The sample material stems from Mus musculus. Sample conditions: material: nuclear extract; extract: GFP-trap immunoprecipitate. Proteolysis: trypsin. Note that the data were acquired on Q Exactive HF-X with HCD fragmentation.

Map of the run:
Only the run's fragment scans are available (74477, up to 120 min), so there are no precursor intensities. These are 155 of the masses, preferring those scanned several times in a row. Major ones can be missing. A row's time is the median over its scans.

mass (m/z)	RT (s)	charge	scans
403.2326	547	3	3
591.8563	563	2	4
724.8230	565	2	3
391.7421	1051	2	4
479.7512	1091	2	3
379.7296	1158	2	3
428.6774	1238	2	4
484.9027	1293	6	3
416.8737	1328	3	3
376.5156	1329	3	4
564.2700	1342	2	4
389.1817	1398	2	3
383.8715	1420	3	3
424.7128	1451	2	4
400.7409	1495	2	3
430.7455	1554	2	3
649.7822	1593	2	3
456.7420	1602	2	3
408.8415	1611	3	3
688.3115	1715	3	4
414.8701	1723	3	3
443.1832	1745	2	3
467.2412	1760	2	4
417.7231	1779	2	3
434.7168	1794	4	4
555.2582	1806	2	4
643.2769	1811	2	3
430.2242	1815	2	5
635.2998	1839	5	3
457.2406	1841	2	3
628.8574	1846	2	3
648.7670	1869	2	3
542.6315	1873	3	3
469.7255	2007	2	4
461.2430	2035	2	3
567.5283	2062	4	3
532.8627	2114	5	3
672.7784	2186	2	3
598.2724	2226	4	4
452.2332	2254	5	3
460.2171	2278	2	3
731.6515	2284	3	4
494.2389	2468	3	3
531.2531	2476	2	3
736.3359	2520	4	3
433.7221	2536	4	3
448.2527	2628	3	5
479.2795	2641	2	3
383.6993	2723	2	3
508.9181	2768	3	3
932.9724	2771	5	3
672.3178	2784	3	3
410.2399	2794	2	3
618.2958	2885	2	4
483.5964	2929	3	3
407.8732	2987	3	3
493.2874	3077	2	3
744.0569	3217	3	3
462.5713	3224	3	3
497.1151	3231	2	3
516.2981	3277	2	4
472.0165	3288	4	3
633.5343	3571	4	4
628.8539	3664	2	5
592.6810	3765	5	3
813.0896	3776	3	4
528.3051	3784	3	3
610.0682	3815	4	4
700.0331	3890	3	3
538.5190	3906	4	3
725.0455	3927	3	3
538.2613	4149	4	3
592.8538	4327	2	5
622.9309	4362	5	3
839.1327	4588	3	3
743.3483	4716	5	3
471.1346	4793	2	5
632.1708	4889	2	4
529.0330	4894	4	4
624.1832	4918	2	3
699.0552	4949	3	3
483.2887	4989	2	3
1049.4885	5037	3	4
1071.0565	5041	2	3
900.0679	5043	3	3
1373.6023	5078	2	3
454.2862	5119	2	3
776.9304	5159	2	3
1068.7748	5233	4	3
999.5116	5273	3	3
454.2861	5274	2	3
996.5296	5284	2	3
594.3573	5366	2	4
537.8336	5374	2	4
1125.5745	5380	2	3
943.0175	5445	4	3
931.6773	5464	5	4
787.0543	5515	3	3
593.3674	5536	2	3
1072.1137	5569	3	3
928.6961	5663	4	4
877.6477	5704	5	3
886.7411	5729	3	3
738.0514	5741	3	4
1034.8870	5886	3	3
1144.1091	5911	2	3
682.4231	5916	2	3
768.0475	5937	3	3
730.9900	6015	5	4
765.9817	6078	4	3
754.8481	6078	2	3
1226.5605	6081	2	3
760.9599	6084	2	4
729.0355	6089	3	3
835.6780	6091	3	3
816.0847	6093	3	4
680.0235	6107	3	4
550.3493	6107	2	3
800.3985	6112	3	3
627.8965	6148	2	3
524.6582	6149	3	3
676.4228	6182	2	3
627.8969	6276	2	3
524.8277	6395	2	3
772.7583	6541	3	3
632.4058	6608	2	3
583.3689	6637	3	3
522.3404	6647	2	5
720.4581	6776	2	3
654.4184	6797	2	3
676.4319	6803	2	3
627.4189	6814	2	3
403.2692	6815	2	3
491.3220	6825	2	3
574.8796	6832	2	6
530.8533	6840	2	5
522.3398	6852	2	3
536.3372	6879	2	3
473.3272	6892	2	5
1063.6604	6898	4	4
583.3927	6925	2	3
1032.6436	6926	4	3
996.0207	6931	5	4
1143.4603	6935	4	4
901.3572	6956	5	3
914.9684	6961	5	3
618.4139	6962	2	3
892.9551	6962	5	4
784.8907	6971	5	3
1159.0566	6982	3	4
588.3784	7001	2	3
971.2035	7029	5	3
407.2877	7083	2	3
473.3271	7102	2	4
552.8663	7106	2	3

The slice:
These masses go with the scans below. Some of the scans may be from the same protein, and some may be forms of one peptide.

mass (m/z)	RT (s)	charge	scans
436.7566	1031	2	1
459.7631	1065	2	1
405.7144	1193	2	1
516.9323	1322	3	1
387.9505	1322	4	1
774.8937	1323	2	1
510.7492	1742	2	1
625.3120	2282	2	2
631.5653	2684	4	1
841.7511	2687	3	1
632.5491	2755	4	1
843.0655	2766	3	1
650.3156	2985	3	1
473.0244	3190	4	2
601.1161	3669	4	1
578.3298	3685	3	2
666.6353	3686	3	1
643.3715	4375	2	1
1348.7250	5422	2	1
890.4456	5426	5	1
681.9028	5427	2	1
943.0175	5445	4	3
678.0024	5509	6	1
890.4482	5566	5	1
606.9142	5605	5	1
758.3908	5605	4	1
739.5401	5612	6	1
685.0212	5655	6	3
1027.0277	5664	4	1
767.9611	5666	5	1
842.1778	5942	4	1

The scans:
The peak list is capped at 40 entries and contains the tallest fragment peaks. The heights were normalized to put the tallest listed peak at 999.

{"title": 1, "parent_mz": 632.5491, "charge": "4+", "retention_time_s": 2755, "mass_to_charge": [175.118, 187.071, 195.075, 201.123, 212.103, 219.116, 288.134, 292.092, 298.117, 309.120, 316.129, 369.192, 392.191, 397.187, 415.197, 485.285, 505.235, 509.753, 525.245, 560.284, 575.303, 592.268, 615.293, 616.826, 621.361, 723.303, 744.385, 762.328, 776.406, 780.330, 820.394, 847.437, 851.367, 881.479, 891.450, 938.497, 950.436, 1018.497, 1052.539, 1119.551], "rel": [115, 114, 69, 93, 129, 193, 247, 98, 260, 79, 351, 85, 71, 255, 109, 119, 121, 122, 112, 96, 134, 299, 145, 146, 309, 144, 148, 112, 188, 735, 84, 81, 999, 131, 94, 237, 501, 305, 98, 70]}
Suggested sequence: GESKKDDEENYLDLFSHKNMK, probability 90%
Fragment annotation: b2 = 187.07, y3 = 392.19, y9^2 = 560.28, y10^2 = 616.83, y6 = 744.39, b13^2 = 762.33, y7 = 891.45, y9 = 1119.55
Probable co-eluting peptide: NPNGPYPYTLK (2+, m/z 632.32): b2 = 212.10, y5 = 621.36, y7 = 881.48, y8 = 938.50, y9 = 1052.54

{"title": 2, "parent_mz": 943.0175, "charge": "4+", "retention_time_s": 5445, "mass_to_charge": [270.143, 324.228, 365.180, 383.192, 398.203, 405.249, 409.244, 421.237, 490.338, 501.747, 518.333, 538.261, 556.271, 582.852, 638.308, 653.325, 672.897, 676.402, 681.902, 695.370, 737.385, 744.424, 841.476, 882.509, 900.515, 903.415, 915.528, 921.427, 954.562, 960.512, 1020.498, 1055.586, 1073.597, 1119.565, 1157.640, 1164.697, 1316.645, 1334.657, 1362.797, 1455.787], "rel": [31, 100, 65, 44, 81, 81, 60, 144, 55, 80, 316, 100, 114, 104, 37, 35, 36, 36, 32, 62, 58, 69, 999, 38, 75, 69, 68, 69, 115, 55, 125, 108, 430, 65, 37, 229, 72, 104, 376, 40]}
Suggested sequence: ASPATQPPPLLPPSTPGPDATVVGSAPTPLLPPSATAAVK, probability 90%
Fragment annotation: internal PAT = 270.14, internal PLL = 324.23, internal PPST = 383.19, internal PATQ = 398.20, internal PPPL = 405.25, internal PTPL = 409.24, y9^2 = 421.24, internal PPPLL = 518.33, b6-18 = 538.26, b6 = 556.27, y12^2 = 582.85, b7 = 653.33, y14-18^2 = 672.90, y14^2 = 681.90, y8 = 744.42, y9 = 841.48, y10 = 954.56, b10 = 960.51, b11-18 = 1055.59, b11 = 1073.60, y25^2 = 1157.64, y12 = 1164.70, y14 = 1362.80, b15 = 1455.79

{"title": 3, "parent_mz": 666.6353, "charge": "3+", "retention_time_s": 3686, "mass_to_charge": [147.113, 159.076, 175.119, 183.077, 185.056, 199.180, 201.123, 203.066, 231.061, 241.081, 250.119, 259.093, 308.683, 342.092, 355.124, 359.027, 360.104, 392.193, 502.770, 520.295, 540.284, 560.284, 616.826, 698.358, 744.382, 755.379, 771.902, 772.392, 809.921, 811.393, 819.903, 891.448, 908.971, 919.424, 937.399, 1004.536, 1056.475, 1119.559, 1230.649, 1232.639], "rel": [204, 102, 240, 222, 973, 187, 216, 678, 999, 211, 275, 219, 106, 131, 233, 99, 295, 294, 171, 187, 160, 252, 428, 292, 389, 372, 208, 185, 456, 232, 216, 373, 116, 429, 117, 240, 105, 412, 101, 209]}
Compared with scan 1, the neutral mass is about 529.28 Da lighter. Recurring here: that scan's y3, y6, y7, y9, y9^2 and y10^2.
Suggested sequence: DDEENYLDLFSHKNMK, probability 99%
Fragment annotation: y1 = 147.11, a2 = 203.07, b2 = 231.06, internal EE-18 = 241.08, internal EE = 259.09, b3-18 = 342.09, b3 = 360.10, y3 = 392.19, y8^2 = 502.77, y4 = 520.30, y9^2 = 560.28, y10^2 = 616.83, y11^2 = 698.36, y6 = 744.38, y12^2 = 755.38, y13-17^2 = 811.39, y13^2 = 819.90, y7 = 891.45, y8 = 1004.54, y9 = 1119.56, y10 = 1232.64

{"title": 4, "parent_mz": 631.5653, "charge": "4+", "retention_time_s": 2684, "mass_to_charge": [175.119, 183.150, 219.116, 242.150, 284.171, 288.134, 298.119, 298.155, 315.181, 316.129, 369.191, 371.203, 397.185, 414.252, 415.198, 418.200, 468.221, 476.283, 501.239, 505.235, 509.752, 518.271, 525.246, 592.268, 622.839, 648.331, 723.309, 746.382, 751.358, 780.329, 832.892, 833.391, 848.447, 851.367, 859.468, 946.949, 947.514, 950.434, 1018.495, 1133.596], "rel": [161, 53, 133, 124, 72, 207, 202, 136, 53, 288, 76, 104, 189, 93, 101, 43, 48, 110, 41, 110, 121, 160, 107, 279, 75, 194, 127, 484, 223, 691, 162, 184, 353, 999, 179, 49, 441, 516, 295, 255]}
Suggested sequence: IQKGESKKDDEENYLDLFSHK, probability 90%
Fragment annotation: b2 = 242.15, y2 = 284.17, y3 = 371.20, b13^3 = 501.24, y4 = 518.27, y6 = 746.38, b13^2 = 751.36, b14^2 = 832.89, b14^2 13C = 833.39, y7 = 859.47, b16^2 = 946.95
Probable co-eluting peptide: KWVTVGDTSLR (2+, m/z 631.35): y1 = 175.12, b2 = 315.18, b3 = 414.25, y4 = 476.28, y6 = 648.33, y8 = 848.45, y9 = 947.51, y10 = 1133.60

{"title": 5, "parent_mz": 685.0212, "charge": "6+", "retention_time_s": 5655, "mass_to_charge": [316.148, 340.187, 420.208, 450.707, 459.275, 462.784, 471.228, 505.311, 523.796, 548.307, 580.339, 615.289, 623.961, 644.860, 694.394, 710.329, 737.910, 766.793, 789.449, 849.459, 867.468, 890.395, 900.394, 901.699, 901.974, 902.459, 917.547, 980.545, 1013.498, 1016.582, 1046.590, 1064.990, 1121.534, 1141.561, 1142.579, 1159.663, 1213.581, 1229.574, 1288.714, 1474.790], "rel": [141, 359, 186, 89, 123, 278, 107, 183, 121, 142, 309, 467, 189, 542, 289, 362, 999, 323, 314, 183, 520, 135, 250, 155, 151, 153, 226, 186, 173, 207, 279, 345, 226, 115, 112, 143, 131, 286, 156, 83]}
Suggested sequence: YLPELMAEKDSLDPSFTHAMQLLSVEIEKIQKGESK, probability 90%
Fragment annotation: internal DSL = 316.15, internal LPE = 340.19, y4 = 420.21, y8^2 = 459.28, internal PELM = 471.23, y9^2 = 523.80, y5 = 548.31, y10^2 = 580.34, y11^2 = 644.86, y12^2 = 694.39, y13^2 = 737.91, y7 = 789.45, y23^3 = 867.47, y8 = 917.55, y17^2 = 980.55, y9 = 1046.59, b19-17^2 = 1064.99, y10 = 1159.66, y11 = 1288.71

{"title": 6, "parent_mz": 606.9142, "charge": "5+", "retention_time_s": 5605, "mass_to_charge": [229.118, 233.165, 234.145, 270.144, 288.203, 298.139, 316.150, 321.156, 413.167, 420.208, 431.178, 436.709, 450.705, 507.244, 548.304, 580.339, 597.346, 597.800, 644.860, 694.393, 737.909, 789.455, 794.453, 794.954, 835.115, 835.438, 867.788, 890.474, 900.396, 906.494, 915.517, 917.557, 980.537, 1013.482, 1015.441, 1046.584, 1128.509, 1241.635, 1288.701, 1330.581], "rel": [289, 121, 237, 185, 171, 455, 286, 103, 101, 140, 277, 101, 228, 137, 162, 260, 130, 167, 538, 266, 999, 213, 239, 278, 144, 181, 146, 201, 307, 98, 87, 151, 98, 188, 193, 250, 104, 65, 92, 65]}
Relative to scan 5, the neutral mass is about 1074.55 Da lighter. Recurring here: scan 5's y7, y9, y10^2, y11, y11^2, y12^2, y13^2 and y17^2.
Suggested sequence: DSLDPSFTHAMQLLSVEIEKIQKGESK, probability 99%
Fragment annotation: internal LD = 229.12, y2 = 234.15, b3-18 = 298.14, b3 = 316.15, b4-18 = 413.17, y4 = 420.21, b4 = 431.18, y5 = 548.30, y10^2 = 580.34, y11^2 = 644.86, y12^2 = 694.39, y13^2 = 737.91, y7 = 789.46, y14^2 = 794.45, y14^2 13C = 794.95, y22^3 = 835.12, y17^2 = 980.54, y9 = 1046.58, y11 = 1288.70, b12 = 1330.58

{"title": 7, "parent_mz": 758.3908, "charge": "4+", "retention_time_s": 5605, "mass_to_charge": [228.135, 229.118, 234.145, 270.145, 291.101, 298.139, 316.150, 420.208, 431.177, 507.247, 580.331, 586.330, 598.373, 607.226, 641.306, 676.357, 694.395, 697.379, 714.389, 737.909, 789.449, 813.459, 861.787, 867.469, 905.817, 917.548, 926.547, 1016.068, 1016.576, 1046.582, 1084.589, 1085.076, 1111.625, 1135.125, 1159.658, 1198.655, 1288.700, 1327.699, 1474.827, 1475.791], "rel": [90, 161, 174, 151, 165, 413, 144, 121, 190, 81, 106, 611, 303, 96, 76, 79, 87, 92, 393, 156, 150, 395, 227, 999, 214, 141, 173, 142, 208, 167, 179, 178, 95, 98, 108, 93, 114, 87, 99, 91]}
Same neutral mass as scan 6, at another charge and at about the same time. Recurring here: scan 6's y2, y4, y7, y9, y10^2, y11, y12^2 and y13^2.
Suggested sequence: DSLDPSFTHAMQLLSVEIEKIQKGESK, probability 99%
Fragment annotation: internal LD = 229.12, y2 = 234.15, b3-18 = 298.14, b3 = 316.15, y4 = 420.21, b4 = 431.18, y10^2 = 580.33, internal PSFTHA = 641.31, y6 = 676.36, y12^2 = 694.40, y13^2 = 737.91, y7 = 789.45, y23^3 = 867.47, y24^3 = 905.82, y8 = 917.55, y18^2 = 1016.07, y18^2 13C = 1016.58, y9 = 1046.58, y19^2 = 1084.59, y20^2 = 1135.13, y10 = 1159.66, y11 = 1288.70, y13 = 1474.83

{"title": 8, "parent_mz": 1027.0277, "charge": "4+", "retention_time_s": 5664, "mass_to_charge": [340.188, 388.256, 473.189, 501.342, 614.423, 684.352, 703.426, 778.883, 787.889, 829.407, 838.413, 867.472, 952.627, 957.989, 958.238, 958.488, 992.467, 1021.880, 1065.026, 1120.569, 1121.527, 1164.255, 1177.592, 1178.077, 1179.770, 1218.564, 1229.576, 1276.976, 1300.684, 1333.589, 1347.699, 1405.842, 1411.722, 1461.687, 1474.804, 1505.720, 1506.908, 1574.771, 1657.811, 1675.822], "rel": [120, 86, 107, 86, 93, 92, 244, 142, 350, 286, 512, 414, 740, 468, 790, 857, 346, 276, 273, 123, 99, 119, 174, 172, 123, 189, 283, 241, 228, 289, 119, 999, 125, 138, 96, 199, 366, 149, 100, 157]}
Suggested sequence: YLPELMAEKDSLDPSFTHAMQLLSVEIEKIQKGESK, probability 60%
Fragment annotation: y34^4 = 957.99, y34^4 13C = 958.24, y34^4 13C2 = 958.49, y34^3 = 1276.98, y23^2 = 1300.68, y13 = 1474.80, b13 = 1505.72
Probable co-eluting peptide: DLDELSRYPEDKITPENLPQILLQLK (3+, m/z 1027.56): y3 = 388.26, b4 = 473.19, y5 = 614.42, b8 = 992.47, b10 = 1218.56, b11 = 1333.59, y12 = 1405.84, b12 = 1461.69, b13 = 1574.77

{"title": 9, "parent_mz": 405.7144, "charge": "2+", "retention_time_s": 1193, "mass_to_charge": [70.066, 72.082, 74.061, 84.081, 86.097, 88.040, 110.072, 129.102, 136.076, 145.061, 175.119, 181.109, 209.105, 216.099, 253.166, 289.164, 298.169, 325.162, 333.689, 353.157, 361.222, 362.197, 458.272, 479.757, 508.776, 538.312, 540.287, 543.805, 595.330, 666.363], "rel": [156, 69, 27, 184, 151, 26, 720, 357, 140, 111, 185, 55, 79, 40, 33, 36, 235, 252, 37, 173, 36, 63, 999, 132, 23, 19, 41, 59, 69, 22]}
Suggested sequence: SGAHPSVR, probability 99%
Fragment annotation: Imm-P = 70.07, Imm-V = 72.08, Imm-H = 110.07, b2 = 145.06, y1 = 175.12, internal AH-28 = 181.11, internal AH = 209.11, b3 = 216.10, y5-18^2 = 289.16, y5^2 = 298.17, a4 = 325.16, y6^2 = 333.69, b4 = 353.16, y3 = 361.22, y7^2 = 362.20, y4 = 458.27, y5 = 595.33, y6 = 666.36

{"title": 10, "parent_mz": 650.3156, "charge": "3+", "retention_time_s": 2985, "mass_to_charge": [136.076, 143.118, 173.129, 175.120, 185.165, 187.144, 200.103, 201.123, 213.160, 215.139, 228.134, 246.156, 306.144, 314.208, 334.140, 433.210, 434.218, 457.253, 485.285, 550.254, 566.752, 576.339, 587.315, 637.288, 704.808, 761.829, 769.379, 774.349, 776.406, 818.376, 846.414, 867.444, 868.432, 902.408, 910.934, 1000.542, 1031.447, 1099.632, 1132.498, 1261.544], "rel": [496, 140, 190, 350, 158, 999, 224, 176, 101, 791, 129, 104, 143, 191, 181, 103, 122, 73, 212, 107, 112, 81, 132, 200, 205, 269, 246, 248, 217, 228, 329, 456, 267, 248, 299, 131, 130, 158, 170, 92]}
Suggested sequence: TLVLNFETEGAHSSSNSR, probability 99%
Fragment annotation: y1 = 175.12, internal LV-28 = 185.17, a2 = 187.14, internal LV = 213.16, b2 = 215.14, internal LN = 228.13, b3 = 314.21, y5 = 550.25, y11^2 = 566.75, y6 = 637.29, y13^2 = 704.81, y14^2 = 761.83, y7 = 774.35, y15^2 = 818.38, y9 = 902.41, y10 = 1031.45, y11 = 1132.50, y12 = 1261.54

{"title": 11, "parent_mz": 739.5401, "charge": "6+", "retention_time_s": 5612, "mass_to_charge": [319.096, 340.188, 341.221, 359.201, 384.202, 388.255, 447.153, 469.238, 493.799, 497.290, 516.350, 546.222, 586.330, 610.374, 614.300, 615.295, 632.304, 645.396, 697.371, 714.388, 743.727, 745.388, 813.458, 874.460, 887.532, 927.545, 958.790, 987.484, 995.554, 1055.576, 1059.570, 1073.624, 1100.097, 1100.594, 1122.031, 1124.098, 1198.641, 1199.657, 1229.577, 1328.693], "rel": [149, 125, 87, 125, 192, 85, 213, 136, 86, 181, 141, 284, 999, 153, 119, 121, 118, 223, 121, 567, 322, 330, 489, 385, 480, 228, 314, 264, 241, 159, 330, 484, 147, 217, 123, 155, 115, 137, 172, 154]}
Suggested sequence: MEPENKYLPELMAEKDSLDPSFTHAMQLLSVEIEKIQK, probability 60%
Fragment annotation: internal LPE = 340.19, y3 = 388.26, y8^2 = 493.80, y4 = 516.35, internal PENKY = 632.30, y5 = 645.40, internal PENKYL = 745.39, y7 = 887.53, b25^3 = 958.79, y9 = 1073.62, y19^2 = 1100.10, y19^2 13C = 1100.59

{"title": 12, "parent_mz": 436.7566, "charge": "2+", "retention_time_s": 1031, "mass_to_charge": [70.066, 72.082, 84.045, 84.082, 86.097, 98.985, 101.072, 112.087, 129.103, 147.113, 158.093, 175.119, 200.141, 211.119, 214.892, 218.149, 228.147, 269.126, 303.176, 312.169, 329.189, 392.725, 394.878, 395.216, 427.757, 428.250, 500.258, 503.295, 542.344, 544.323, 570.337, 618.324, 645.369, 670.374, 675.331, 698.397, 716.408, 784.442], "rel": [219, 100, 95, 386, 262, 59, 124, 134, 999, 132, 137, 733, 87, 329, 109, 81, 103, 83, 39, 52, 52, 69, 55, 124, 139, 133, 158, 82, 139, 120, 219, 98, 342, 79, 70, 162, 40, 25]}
Suggested sequence: ARTAGIQR, probability 95%
Fragment annotation: Imm-Q-17 = 84.05, Imm-L/I = 86.10, Imm-Q = 101.07, Imm-R-17 = 112.09, y1-17 = 158.09, y1 = 175.12, b2-17 = 211.12, b2 = 228.15, y2 = 303.18, b3-17 = 312.17, y7-17^2 = 392.73, precursor-18^2 = 427.76, precursor-17^2 = 428.25, a6 = 542.34, y5 = 544.32, b6 = 570.34, y6 = 645.37, b7 = 698.40, y7-17 = 784.44

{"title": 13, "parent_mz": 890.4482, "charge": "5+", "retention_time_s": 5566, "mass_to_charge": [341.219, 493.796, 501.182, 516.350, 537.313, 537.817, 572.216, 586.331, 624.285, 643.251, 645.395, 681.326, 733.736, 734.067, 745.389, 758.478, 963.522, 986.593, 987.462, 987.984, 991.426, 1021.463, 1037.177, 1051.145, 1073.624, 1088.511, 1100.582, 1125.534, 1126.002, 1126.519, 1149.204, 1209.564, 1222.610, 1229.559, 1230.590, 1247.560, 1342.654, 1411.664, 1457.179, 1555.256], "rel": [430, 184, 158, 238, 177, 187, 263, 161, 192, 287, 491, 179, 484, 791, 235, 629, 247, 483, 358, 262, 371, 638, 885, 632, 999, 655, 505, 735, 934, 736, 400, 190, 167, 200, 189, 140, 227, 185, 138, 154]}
Suggested sequence: M[+15.9949]EPENKYLPELMAEKDSLDPSFTHAMQLLSVEIEKIQK, probability 60%
Fragment annotation: y8^2 = 493.80, y4 = 516.35, y9^2 = 537.31, y9^2 13C = 537.82, b10^2 = 624.29, y5 = 645.40, b6-64 = 681.33, y19^3 = 733.74, y19^3 13C = 734.07, internal PENKYL = 745.39, y6 = 758.48, y8 = 986.59, b8 = 1021.46, y9 = 1073.62, b19^2 = 1125.53, b10-18 = 1229.56, b10 = 1247.56, b11-18 = 1342.65

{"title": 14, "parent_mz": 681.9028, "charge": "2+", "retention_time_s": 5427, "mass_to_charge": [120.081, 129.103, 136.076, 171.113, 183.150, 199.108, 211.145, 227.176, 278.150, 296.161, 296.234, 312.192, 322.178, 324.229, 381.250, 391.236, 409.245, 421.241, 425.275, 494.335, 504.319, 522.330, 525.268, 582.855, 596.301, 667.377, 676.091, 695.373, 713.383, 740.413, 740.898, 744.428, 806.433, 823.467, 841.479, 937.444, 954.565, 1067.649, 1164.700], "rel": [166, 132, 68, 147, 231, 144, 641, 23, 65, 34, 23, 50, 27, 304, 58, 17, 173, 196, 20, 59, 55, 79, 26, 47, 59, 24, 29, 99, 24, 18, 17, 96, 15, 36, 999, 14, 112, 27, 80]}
Relative to scan 2, the neutral mass is about 2406.25 Da lighter. Recurring here: scan 2's y8, y9, y9^2, y10, y12 and y12^2.
Suggested sequence: PTPLLPPSATAAVK, probability 90%
Fragment annotation: y1-18 = 129.10, a2 = 171.11, internal PL-28 = 183.15, b2 = 199.11, internal PL = 211.15, internal LL = 227.18, b3-18 = 278.15, b3 = 296.16, internal TPL = 312.19, internal PLL = 324.23, a4 = 381.25, b4-18 = 391.24, b4 = 409.25, y9^2 = 421.24, internal TPLL = 425.28, a5 = 494.34, b5-18 = 504.32, b5 = 522.33, internal PPSATA = 525.27, y12^2 = 582.86, y8 = 744.43, y9-18 = 823.47, y9 = 841.48, y10 = 954.57, y11 = 1067.65, y12 = 1164.70

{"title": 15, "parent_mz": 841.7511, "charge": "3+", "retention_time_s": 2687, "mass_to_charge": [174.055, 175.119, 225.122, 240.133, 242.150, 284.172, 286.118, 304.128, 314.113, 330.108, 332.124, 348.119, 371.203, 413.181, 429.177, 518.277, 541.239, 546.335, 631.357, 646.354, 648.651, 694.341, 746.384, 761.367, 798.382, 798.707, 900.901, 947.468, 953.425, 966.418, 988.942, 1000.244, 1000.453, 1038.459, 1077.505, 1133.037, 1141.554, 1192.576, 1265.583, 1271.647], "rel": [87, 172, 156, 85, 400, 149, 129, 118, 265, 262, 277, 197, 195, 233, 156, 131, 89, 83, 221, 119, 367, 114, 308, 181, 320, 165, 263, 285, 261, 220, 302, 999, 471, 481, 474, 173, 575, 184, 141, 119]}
The same neutral mass as scan 4, in a different charge state and at about the same time. Recurring here: scan 4's b2, y2, y3, y4 and y6.
Suggested sequence: IQKGESKKDDEENYLDLFSHK, probability 90%
Fragment annotation: b2-17 = 225.12, b2 = 242.15, y2 = 284.17, y3 = 371.20, y4 = 518.28, y5 = 631.36, b12^2 = 694.34, y6 = 746.38, y19^3 = 761.37, y18^2 = 1077.51, y19-17^2 = 1133.04, y19^2 = 1141.55

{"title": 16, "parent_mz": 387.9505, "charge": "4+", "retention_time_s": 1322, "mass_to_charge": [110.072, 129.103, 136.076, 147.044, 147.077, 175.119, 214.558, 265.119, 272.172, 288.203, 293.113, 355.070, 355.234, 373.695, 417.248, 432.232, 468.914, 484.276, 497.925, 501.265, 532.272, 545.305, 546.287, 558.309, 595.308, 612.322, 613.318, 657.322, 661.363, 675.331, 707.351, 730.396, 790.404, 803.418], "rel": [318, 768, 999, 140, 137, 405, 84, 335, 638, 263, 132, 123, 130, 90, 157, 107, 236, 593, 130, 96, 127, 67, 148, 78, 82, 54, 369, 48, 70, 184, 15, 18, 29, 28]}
Suggested sequence: GSMRDKAKEEELR, probability 99%
Fragment annotation: y1 = 175.12, y2 = 288.20, y12^4 = 373.70, y3 = 417.25, y11^3 = 468.91, y12^3 = 497.93, y4 = 546.29, b6-18 = 657.32, b6 = 675.33, y6 = 803.42

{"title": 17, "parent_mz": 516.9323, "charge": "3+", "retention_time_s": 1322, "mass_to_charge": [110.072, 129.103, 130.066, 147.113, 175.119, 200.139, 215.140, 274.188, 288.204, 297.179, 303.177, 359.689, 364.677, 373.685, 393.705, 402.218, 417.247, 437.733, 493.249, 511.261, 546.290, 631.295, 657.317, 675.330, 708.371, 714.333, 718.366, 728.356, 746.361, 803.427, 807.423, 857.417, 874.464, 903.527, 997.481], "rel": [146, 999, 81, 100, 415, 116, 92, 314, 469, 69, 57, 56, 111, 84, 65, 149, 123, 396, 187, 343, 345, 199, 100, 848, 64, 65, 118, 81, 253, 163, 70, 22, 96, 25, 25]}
The same neutral mass as scan 16, at another charge and at about the same time. Shared peaks include that scan's b6, y1, y2, y3, y4 and y6.
Suggested sequence: GSMRDKAKEEELR, probability 99%
Fragment annotation: y1 = 175.12, internal KA = 200.14, y2 = 288.20, b7-18^2 = 364.68, b7^2 = 373.69, y6-17^2 = 393.71, y6^2 = 402.22, y3 = 417.25, b8^2 = 437.73, b9-18^2 = 493.25, precursor-17^3 = 511.26, y4 = 546.29, b11^2 = 631.30, b6-18 = 657.32, b6 = 675.33, a7 = 718.37, b7-18 = 728.36, b7 = 746.36, y6 = 803.43, b8 = 874.46

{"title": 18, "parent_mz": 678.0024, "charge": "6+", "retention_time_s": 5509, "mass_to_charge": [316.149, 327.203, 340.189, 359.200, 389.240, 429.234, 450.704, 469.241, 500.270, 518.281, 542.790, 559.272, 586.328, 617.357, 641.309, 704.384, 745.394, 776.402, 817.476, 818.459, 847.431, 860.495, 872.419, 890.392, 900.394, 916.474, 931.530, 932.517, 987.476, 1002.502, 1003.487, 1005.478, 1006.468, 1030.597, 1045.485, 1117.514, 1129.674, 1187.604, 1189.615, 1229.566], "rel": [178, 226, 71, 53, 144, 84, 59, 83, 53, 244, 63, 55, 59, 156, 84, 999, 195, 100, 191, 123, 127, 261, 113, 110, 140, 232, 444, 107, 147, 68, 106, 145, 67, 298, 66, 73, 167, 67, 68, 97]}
Suggested sequence: MEPENKYLPELMAEKDSLDPSFTHAMQLLSVEIEK, probability 60%
Fragment annotation: internal DSL = 316.15, internal LPE = 340.19, y3 = 389.24, internal LSVE = 429.23, internal PENK = 469.24, y13^3 = 500.27, y4 = 518.28, y10-18^2 = 586.33, y5 = 617.36, internal PSFTHA = 641.31, y6 = 704.38, internal PENKYL = 745.39, y7 = 817.48, b8-18 = 987.48, b8 = 1005.48, b19^2 = 1117.51
Probable co-eluting peptide: LNVVAFLNELPK (2+, m/z 678.90): b3 = 327.20, y7 = 860.50, y8 = 931.53, y9 = 1030.60

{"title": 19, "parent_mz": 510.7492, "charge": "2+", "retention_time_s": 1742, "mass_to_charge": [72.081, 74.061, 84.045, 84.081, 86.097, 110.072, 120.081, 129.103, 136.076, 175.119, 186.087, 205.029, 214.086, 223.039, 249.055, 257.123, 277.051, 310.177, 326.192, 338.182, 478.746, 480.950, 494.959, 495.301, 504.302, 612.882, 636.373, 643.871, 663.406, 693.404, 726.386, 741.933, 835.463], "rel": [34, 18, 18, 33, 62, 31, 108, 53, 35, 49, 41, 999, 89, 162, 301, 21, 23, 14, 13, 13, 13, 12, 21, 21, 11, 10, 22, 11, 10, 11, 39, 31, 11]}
Suggested sequence: unidentified

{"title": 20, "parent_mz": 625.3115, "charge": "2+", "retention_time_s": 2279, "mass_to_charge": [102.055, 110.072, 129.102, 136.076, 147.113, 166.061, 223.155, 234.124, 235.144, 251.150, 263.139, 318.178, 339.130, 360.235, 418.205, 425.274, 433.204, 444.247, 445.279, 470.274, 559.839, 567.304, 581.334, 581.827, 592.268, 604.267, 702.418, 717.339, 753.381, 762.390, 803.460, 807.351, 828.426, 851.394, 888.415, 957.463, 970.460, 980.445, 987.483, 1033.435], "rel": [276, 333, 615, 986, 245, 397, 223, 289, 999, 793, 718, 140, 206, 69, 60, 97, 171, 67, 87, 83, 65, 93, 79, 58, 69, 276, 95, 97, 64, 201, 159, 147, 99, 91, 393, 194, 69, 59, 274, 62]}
Suggested sequence: unknown

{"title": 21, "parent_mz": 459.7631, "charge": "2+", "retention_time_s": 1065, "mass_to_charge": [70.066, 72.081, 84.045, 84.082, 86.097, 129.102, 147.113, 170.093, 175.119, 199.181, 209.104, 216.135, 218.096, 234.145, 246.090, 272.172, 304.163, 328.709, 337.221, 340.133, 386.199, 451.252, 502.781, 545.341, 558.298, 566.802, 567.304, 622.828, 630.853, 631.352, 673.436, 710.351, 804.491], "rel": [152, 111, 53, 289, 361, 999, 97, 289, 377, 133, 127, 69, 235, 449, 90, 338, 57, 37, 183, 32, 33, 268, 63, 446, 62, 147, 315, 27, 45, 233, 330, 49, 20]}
Suggested sequence: NMKLKER, probability 95%
Fragment annotation: Imm-E-18 = 84.05, Imm-K-17 = 84.08, Imm-L/I = 86.10, y1 = 175.12, a2 = 218.10, b2 = 246.09, y2 = 304.16, y5-17^2 = 328.71, y5^2 = 337.22, precursor-17^2 = 451.25, y4 = 545.34, y5 = 673.44

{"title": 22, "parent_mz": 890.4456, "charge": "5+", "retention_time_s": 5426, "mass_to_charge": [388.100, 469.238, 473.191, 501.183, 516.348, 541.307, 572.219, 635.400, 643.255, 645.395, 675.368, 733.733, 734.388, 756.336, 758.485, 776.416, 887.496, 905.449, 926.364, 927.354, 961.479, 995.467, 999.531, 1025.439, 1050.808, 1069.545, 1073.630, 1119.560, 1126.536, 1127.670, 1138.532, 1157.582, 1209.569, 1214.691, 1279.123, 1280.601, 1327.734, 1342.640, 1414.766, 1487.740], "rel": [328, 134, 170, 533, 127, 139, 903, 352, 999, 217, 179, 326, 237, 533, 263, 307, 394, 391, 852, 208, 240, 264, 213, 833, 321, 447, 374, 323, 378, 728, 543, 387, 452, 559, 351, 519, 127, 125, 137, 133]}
Suggested sequence: M[+15.9949]EPENKYLPELMAEKDSLDPSFTHAMQLLSVEIEKIQK, probability 35%; or MEPENKYLPELMAEKDSLDPSFTHAM[+15.9949]QLLSVEIEKIQK, probability 15%; or MEPENKYLPELM[+15.9949]AEKDSLDPSFTHAMQLLSVEIEKIQK, probability 10%
Fragment annotation (first sequence): y4 = 516.35, y5 = 645.40, y19^3 = 733.73, y6 = 758.49, y17-17^2 = 999.53, y9 = 1073.63, b11-18 = 1342.64

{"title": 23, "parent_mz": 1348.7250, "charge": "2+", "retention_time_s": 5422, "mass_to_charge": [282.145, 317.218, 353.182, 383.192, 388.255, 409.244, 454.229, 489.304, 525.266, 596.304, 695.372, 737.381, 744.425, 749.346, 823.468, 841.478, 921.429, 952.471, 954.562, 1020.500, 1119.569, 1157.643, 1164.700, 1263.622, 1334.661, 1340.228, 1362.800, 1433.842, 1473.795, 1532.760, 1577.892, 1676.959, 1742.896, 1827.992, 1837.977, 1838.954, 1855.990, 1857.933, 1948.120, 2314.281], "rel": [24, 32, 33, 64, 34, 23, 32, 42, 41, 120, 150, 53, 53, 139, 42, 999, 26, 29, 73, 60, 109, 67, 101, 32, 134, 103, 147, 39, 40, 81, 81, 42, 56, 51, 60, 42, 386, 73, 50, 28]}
Against scan 2, the neutral mass is about 1072.61 Da lighter. Shared peaks include scan 2's y8, y9, y10, y12, y14 and y25^2.
Suggested sequence: PPSTPGPDATVVGSAPTPLLPPSATAAVK, probability 99%
Fragment annotation: b3 = 282.15, y3 = 317.22, internal TPGP = 353.18, b4 = 383.19, y4 = 388.26, internal PTPL = 409.24, internal PPSAT = 454.23, y5 = 489.30, internal PPSATA = 525.27, y8 = 744.43, b8 = 749.35, y9-18 = 823.47, y9 = 841.48, b10 = 921.43, y10 = 954.56, b11 = 1020.50, b12 = 1119.57, y25^2 = 1157.64, y12 = 1164.70, b14 = 1263.62, b15 = 1334.66, precursor-17^2 = 1340.23, y14 = 1362.80, y15 = 1433.84, b17 = 1532.76, y17 = 1577.89, y18 = 1676.96, b19 = 1742.90, a20 = 1827.99, b20-18 = 1837.98, b20 = 1855.99, y21 = 1948.12, y25 = 2314.28

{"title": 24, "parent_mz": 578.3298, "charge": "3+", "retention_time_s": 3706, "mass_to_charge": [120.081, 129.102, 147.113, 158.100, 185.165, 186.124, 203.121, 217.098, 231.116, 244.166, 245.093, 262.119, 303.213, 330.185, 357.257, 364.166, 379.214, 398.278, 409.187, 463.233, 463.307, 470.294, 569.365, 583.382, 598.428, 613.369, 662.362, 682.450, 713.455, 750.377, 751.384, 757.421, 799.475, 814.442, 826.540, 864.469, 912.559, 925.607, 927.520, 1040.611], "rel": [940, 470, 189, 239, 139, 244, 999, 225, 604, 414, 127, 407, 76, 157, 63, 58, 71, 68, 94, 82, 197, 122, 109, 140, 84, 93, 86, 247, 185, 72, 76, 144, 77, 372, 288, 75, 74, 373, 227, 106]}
Suggested sequence: FNFVGKILGPQGNTIK, probability 99%
Fragment annotation: Imm-F = 120.08, y1-18 = 129.10, y1 = 147.11, b2-17 = 245.09, b2 = 262.12, y7^2 = 379.21, internal VGKI = 398.28, b3 = 409.19, y12^2 = 613.37, y7 = 757.42, y8 = 814.44, y9 = 927.52, y10 = 1040.61
Probable co-eluting peptide: MVVLDKLLPK (2+, m/z 578.36): b2 = 231.12, y2 = 244.17, b3 = 330.19, y5 = 598.43, y6 = 713.46, b7 = 799.48, y7 = 826.54, b8 = 912.56, y8 = 925.61

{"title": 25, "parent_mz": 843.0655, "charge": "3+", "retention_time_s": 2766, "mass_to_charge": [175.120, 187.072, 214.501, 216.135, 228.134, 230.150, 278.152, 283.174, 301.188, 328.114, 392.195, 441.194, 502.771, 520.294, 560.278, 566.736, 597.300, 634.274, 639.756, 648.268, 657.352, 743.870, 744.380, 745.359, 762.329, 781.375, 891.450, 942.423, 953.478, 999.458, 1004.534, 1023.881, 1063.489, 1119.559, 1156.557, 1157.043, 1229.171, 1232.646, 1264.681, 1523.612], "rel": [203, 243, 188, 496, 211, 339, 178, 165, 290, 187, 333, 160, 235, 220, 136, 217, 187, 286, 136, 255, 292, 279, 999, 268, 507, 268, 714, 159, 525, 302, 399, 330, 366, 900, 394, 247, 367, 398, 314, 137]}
Same neutral mass as scan 1, at another charge and at about the same time. Shared peaks include that scan's b2, b13^2, y3, y6, y7, y9 and y9^2.
Suggested sequence: GESKKDDEENYLDLFSHKNMK, probability 99%
Fragment annotation: b2 = 187.07, internal SK = 216.14, y2 = 278.15, y3 = 392.20, y8^2 = 502.77, y4 = 520.29, y9^2 = 560.28, b10^2 = 566.74, b11-17^2 = 639.76, b11^2 = 648.27, y5 = 657.35, y6 = 744.38, b13^2 = 762.33, y7 = 891.45, y16^2 = 999.46, y8 = 1004.53, y17^2 = 1063.49, y9 = 1119.56, y10 = 1232.65

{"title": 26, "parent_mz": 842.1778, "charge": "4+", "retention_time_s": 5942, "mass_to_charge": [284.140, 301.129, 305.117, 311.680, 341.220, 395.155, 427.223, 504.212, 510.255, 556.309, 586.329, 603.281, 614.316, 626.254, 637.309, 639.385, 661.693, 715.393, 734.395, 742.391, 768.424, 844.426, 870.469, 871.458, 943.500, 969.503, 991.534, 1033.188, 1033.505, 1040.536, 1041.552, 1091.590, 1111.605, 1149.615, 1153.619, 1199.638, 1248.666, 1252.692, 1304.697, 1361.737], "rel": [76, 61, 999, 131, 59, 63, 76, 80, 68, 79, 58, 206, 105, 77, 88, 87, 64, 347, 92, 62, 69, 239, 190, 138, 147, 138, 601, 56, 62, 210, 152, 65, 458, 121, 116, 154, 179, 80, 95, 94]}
Suggested sequence: EVDNWNPLTDTVPIHSWIHPWLPLMQAR, probability 90%
Fragment annotation: y9^2 = 556.31, b5-18 = 626.25, y6 = 715.39, internal PIHSWI = 734.40, y16^2 = 991.53, y18^2 = 1091.59, y9 = 1111.61, y20^2 = 1199.64, y10 = 1248.67, y22^2 = 1304.70

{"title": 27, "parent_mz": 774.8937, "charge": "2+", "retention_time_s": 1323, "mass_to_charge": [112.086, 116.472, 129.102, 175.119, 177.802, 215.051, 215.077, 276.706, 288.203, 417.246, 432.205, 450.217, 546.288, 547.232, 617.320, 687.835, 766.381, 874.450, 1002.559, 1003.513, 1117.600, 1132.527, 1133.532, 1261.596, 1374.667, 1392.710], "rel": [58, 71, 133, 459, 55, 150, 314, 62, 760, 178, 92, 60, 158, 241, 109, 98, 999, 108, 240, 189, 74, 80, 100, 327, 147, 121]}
The same neutral mass as scan 16, in a different charge state and at about the same time. Shared peaks include that scan's y1, y2, y3 and y4.
Suggested sequence: GSMRDKAKEEELR, probability 99%
Fragment annotation: Imm-R-17 = 112.09, y1 = 175.12, y2 = 288.20, y3 = 417.25, b4 = 432.21, y4 = 546.29, b5 = 547.23, b12^2 = 687.84, precursor-17^2 = 766.38, b8 = 874.45, y8 = 1002.56, b9 = 1003.51, y9 = 1117.60, b10 = 1132.53, b10 13C = 1133.53, b11 = 1261.60, b12 = 1374.67

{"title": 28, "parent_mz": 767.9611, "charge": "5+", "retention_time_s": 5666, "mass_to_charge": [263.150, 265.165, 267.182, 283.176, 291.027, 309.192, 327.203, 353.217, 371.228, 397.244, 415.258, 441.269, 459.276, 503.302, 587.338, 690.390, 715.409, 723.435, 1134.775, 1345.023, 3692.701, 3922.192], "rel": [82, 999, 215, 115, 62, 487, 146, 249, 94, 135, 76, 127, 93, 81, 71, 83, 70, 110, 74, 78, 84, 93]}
Suggested sequence: unassigned

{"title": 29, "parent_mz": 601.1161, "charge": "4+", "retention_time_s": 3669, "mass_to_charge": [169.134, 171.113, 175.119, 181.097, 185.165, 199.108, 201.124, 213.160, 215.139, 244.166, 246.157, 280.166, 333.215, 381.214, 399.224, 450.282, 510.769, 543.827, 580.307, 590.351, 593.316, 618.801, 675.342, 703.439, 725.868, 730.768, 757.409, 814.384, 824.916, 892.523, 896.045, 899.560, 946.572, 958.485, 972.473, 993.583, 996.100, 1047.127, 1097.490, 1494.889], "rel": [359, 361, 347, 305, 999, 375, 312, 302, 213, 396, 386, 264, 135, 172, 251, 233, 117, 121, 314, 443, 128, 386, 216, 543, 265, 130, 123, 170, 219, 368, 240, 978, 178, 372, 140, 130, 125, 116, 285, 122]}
Suggested sequence: VIPTVTPAKPKQEIPVLGSISVK, probability 90%
Fragment annotation: a2 = 185.17, b2 = 213.16, y4-17^2 = 215.14, y3 = 333.22, internal PTVT = 399.22, y9^2 = 450.28, y6 = 590.35, y7 = 703.44, y17^2 = 896.05, y9 = 899.56, y18^2 = 946.57, y19^2 = 996.10, y14 = 1494.89

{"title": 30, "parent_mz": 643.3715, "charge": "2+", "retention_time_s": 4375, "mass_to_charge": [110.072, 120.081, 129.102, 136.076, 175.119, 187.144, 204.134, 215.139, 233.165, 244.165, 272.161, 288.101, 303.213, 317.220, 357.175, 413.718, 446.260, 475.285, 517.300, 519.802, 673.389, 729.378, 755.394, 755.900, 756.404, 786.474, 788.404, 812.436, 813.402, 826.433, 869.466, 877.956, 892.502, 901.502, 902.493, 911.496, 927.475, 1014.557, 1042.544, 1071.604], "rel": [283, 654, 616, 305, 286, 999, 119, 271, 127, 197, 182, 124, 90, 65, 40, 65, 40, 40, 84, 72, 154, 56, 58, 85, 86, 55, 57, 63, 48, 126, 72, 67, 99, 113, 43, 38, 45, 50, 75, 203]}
Suggested sequence: TIGLDIGVAEIGK, probability 99%
Fragment annotation: y1-18 = 129.10, a2 = 187.14, y2 = 204.13, b2 = 215.14, a3 = 244.17, b3 = 272.16, y3 = 317.22, internal GVAE = 357.18, y4 = 446.26, y5 = 517.30, y7 = 673.39, y8 = 786.47, y9 = 901.50, y11 = 1071.60

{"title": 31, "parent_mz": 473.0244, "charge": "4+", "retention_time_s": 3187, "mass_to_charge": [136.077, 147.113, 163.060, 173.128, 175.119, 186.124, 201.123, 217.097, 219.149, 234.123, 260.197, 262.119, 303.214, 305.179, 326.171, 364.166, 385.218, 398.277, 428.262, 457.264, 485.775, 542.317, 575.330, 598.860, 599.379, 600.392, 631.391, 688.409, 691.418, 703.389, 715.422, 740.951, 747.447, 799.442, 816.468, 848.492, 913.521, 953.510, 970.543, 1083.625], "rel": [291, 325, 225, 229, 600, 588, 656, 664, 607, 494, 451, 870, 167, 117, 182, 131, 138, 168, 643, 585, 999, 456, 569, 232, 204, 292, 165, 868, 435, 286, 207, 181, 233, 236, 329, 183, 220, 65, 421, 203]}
Relative to scan 24, this peptide measures about 156.10 Da heavier. The peaks in common include that scan's b2. Shifted by that mass, divided by the ion's charge: that scan's y1 to 303.21 (y2 here), y7 to 913.52 (y8 here), y7^2 to 457.26 (y8^2 here), y8 to 970.54 (y9 here), y9 to 1083.63 (y10 here).
Suggested sequence: FNFVGKILGPQGNTIKR, probability 99%
Fragment annotation: y1 = 175.12, internal GK = 186.12, a2 = 234.12, b2 = 262.12, y2 = 303.21, y8^3 = 305.18, internal VGKI = 398.28, y8^2 = 457.26, y9^2 = 485.78, y10^2 = 542.32, y11^2 = 598.86, y5 = 631.39, y6 = 688.41, y13^2 = 691.42, y14^2 = 740.95, y7-17 = 799.44, y7 = 816.47, y8 = 913.52, y9-17 = 953.51, y9 = 970.54, y10 = 1083.63

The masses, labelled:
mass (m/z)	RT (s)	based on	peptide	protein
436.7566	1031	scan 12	ARTAGIQR	Khdrbs1
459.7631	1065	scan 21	NMKLKER	Khdrbs1
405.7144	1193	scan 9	SGAHPSVR	Khdrbs1
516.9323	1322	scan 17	GSMRDKAKEEELR	Khdrbs1 (or a close relative)
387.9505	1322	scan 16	GSMRDKAKEEELR	Khdrbs1 (or a close relative)
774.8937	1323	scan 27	GSMRDKAKEEELR	Khdrbs1 (or a close relative)
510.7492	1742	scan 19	no label	-
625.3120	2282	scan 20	no label	-
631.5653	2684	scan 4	IQKGESKKDDEENYLDLFSHK	Khdrbs1
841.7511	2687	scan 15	IQKGESKKDDEENYLDLFSHK	Khdrbs1
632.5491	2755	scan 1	GESKKDDEENYLDLFSHKNMK	Khdrbs1
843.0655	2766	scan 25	GESKKDDEENYLDLFSHKNMK	Khdrbs1
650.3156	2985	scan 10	TLVLNFETEGAHSSSNSR	Znf318
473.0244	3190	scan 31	FNFVGKILGPQGNTIKR	Khdrbs1
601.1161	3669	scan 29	VIPTVTPAKPKQEIPVLGSISVK	Znf318
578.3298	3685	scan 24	FNFVGKILGPQGNTIK	Khdrbs1
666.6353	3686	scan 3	DDEENYLDLFSHKNMK	Khdrbs1
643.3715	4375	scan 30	TIGLDIGVAEIGK	Znf318
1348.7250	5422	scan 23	PPSTPGPDATVVGSAPTPLLPPSATAAVK	Khdrbs1
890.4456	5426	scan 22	M[+15.9949]EPENKYLPELMAEKDSLDPSFTHAMQLLSVEIEKIQK (only a guess)	Khdrbs1, if the peptide is right
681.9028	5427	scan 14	PTPLLPPSATAAVK	Khdrbs1
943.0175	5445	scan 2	ASPATQPPPLLPPSTPGPDATVVGSAPTPLLPPSATAAVK	Khdrbs1
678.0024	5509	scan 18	MEPENKYLPELMAEKDSLDPSFTHAMQLLSVEIEK (uncertain)	Khdrbs1, if the peptide is right
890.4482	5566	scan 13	M[+15.9949]EPENKYLPELMAEKDSLDPSFTHAMQLLSVEIEKIQK (uncertain)	Khdrbs1, if the peptide is right
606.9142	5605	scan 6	DSLDPSFTHAMQLLSVEIEKIQKGESK	Khdrbs1
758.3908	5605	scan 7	DSLDPSFTHAMQLLSVEIEKIQKGESK	Khdrbs1
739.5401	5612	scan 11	MEPENKYLPELMAEKDSLDPSFTHAMQLLSVEIEKIQK (uncertain)	Khdrbs1, if the peptide is right
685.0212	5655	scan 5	YLPELMAEKDSLDPSFTHAMQLLSVEIEKIQKGESK	Khdrbs1
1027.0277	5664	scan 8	YLPELMAEKDSLDPSFTHAMQLLSVEIEKIQKGESK (uncertain)	Khdrbs1, if the peptide is right
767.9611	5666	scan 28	no label	-
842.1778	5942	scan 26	EVDNWNPLTDTVPIHSWIHPWLPLMQAR	Tfip11

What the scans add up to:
- Scans 1, 2, 3, 4, 5, 6, 7, 9, 12, 14, 15, 16, 17, 21, 23, 24, 25, 27 and 31: 14 peptides of KH domain-containing, RNA-binding, signal transduction-associated protein 1 (Khdrbs1, Q60749). These scans cover residues 24-31, 57-96, 103-159, 170-186, 201-213 and 347-354 of its 443 residues. 1 of the peptides could also come from a close relative. Scans 8, 11, 13, 18 and 22 may belong here too.
- Scans 10, 29 and 30: 3 peptides of Zinc finger protein 318 (Znf318, Q99PP2). These scans cover residues 627-639, 860-882 and 2031-2048 of its 2237 residues.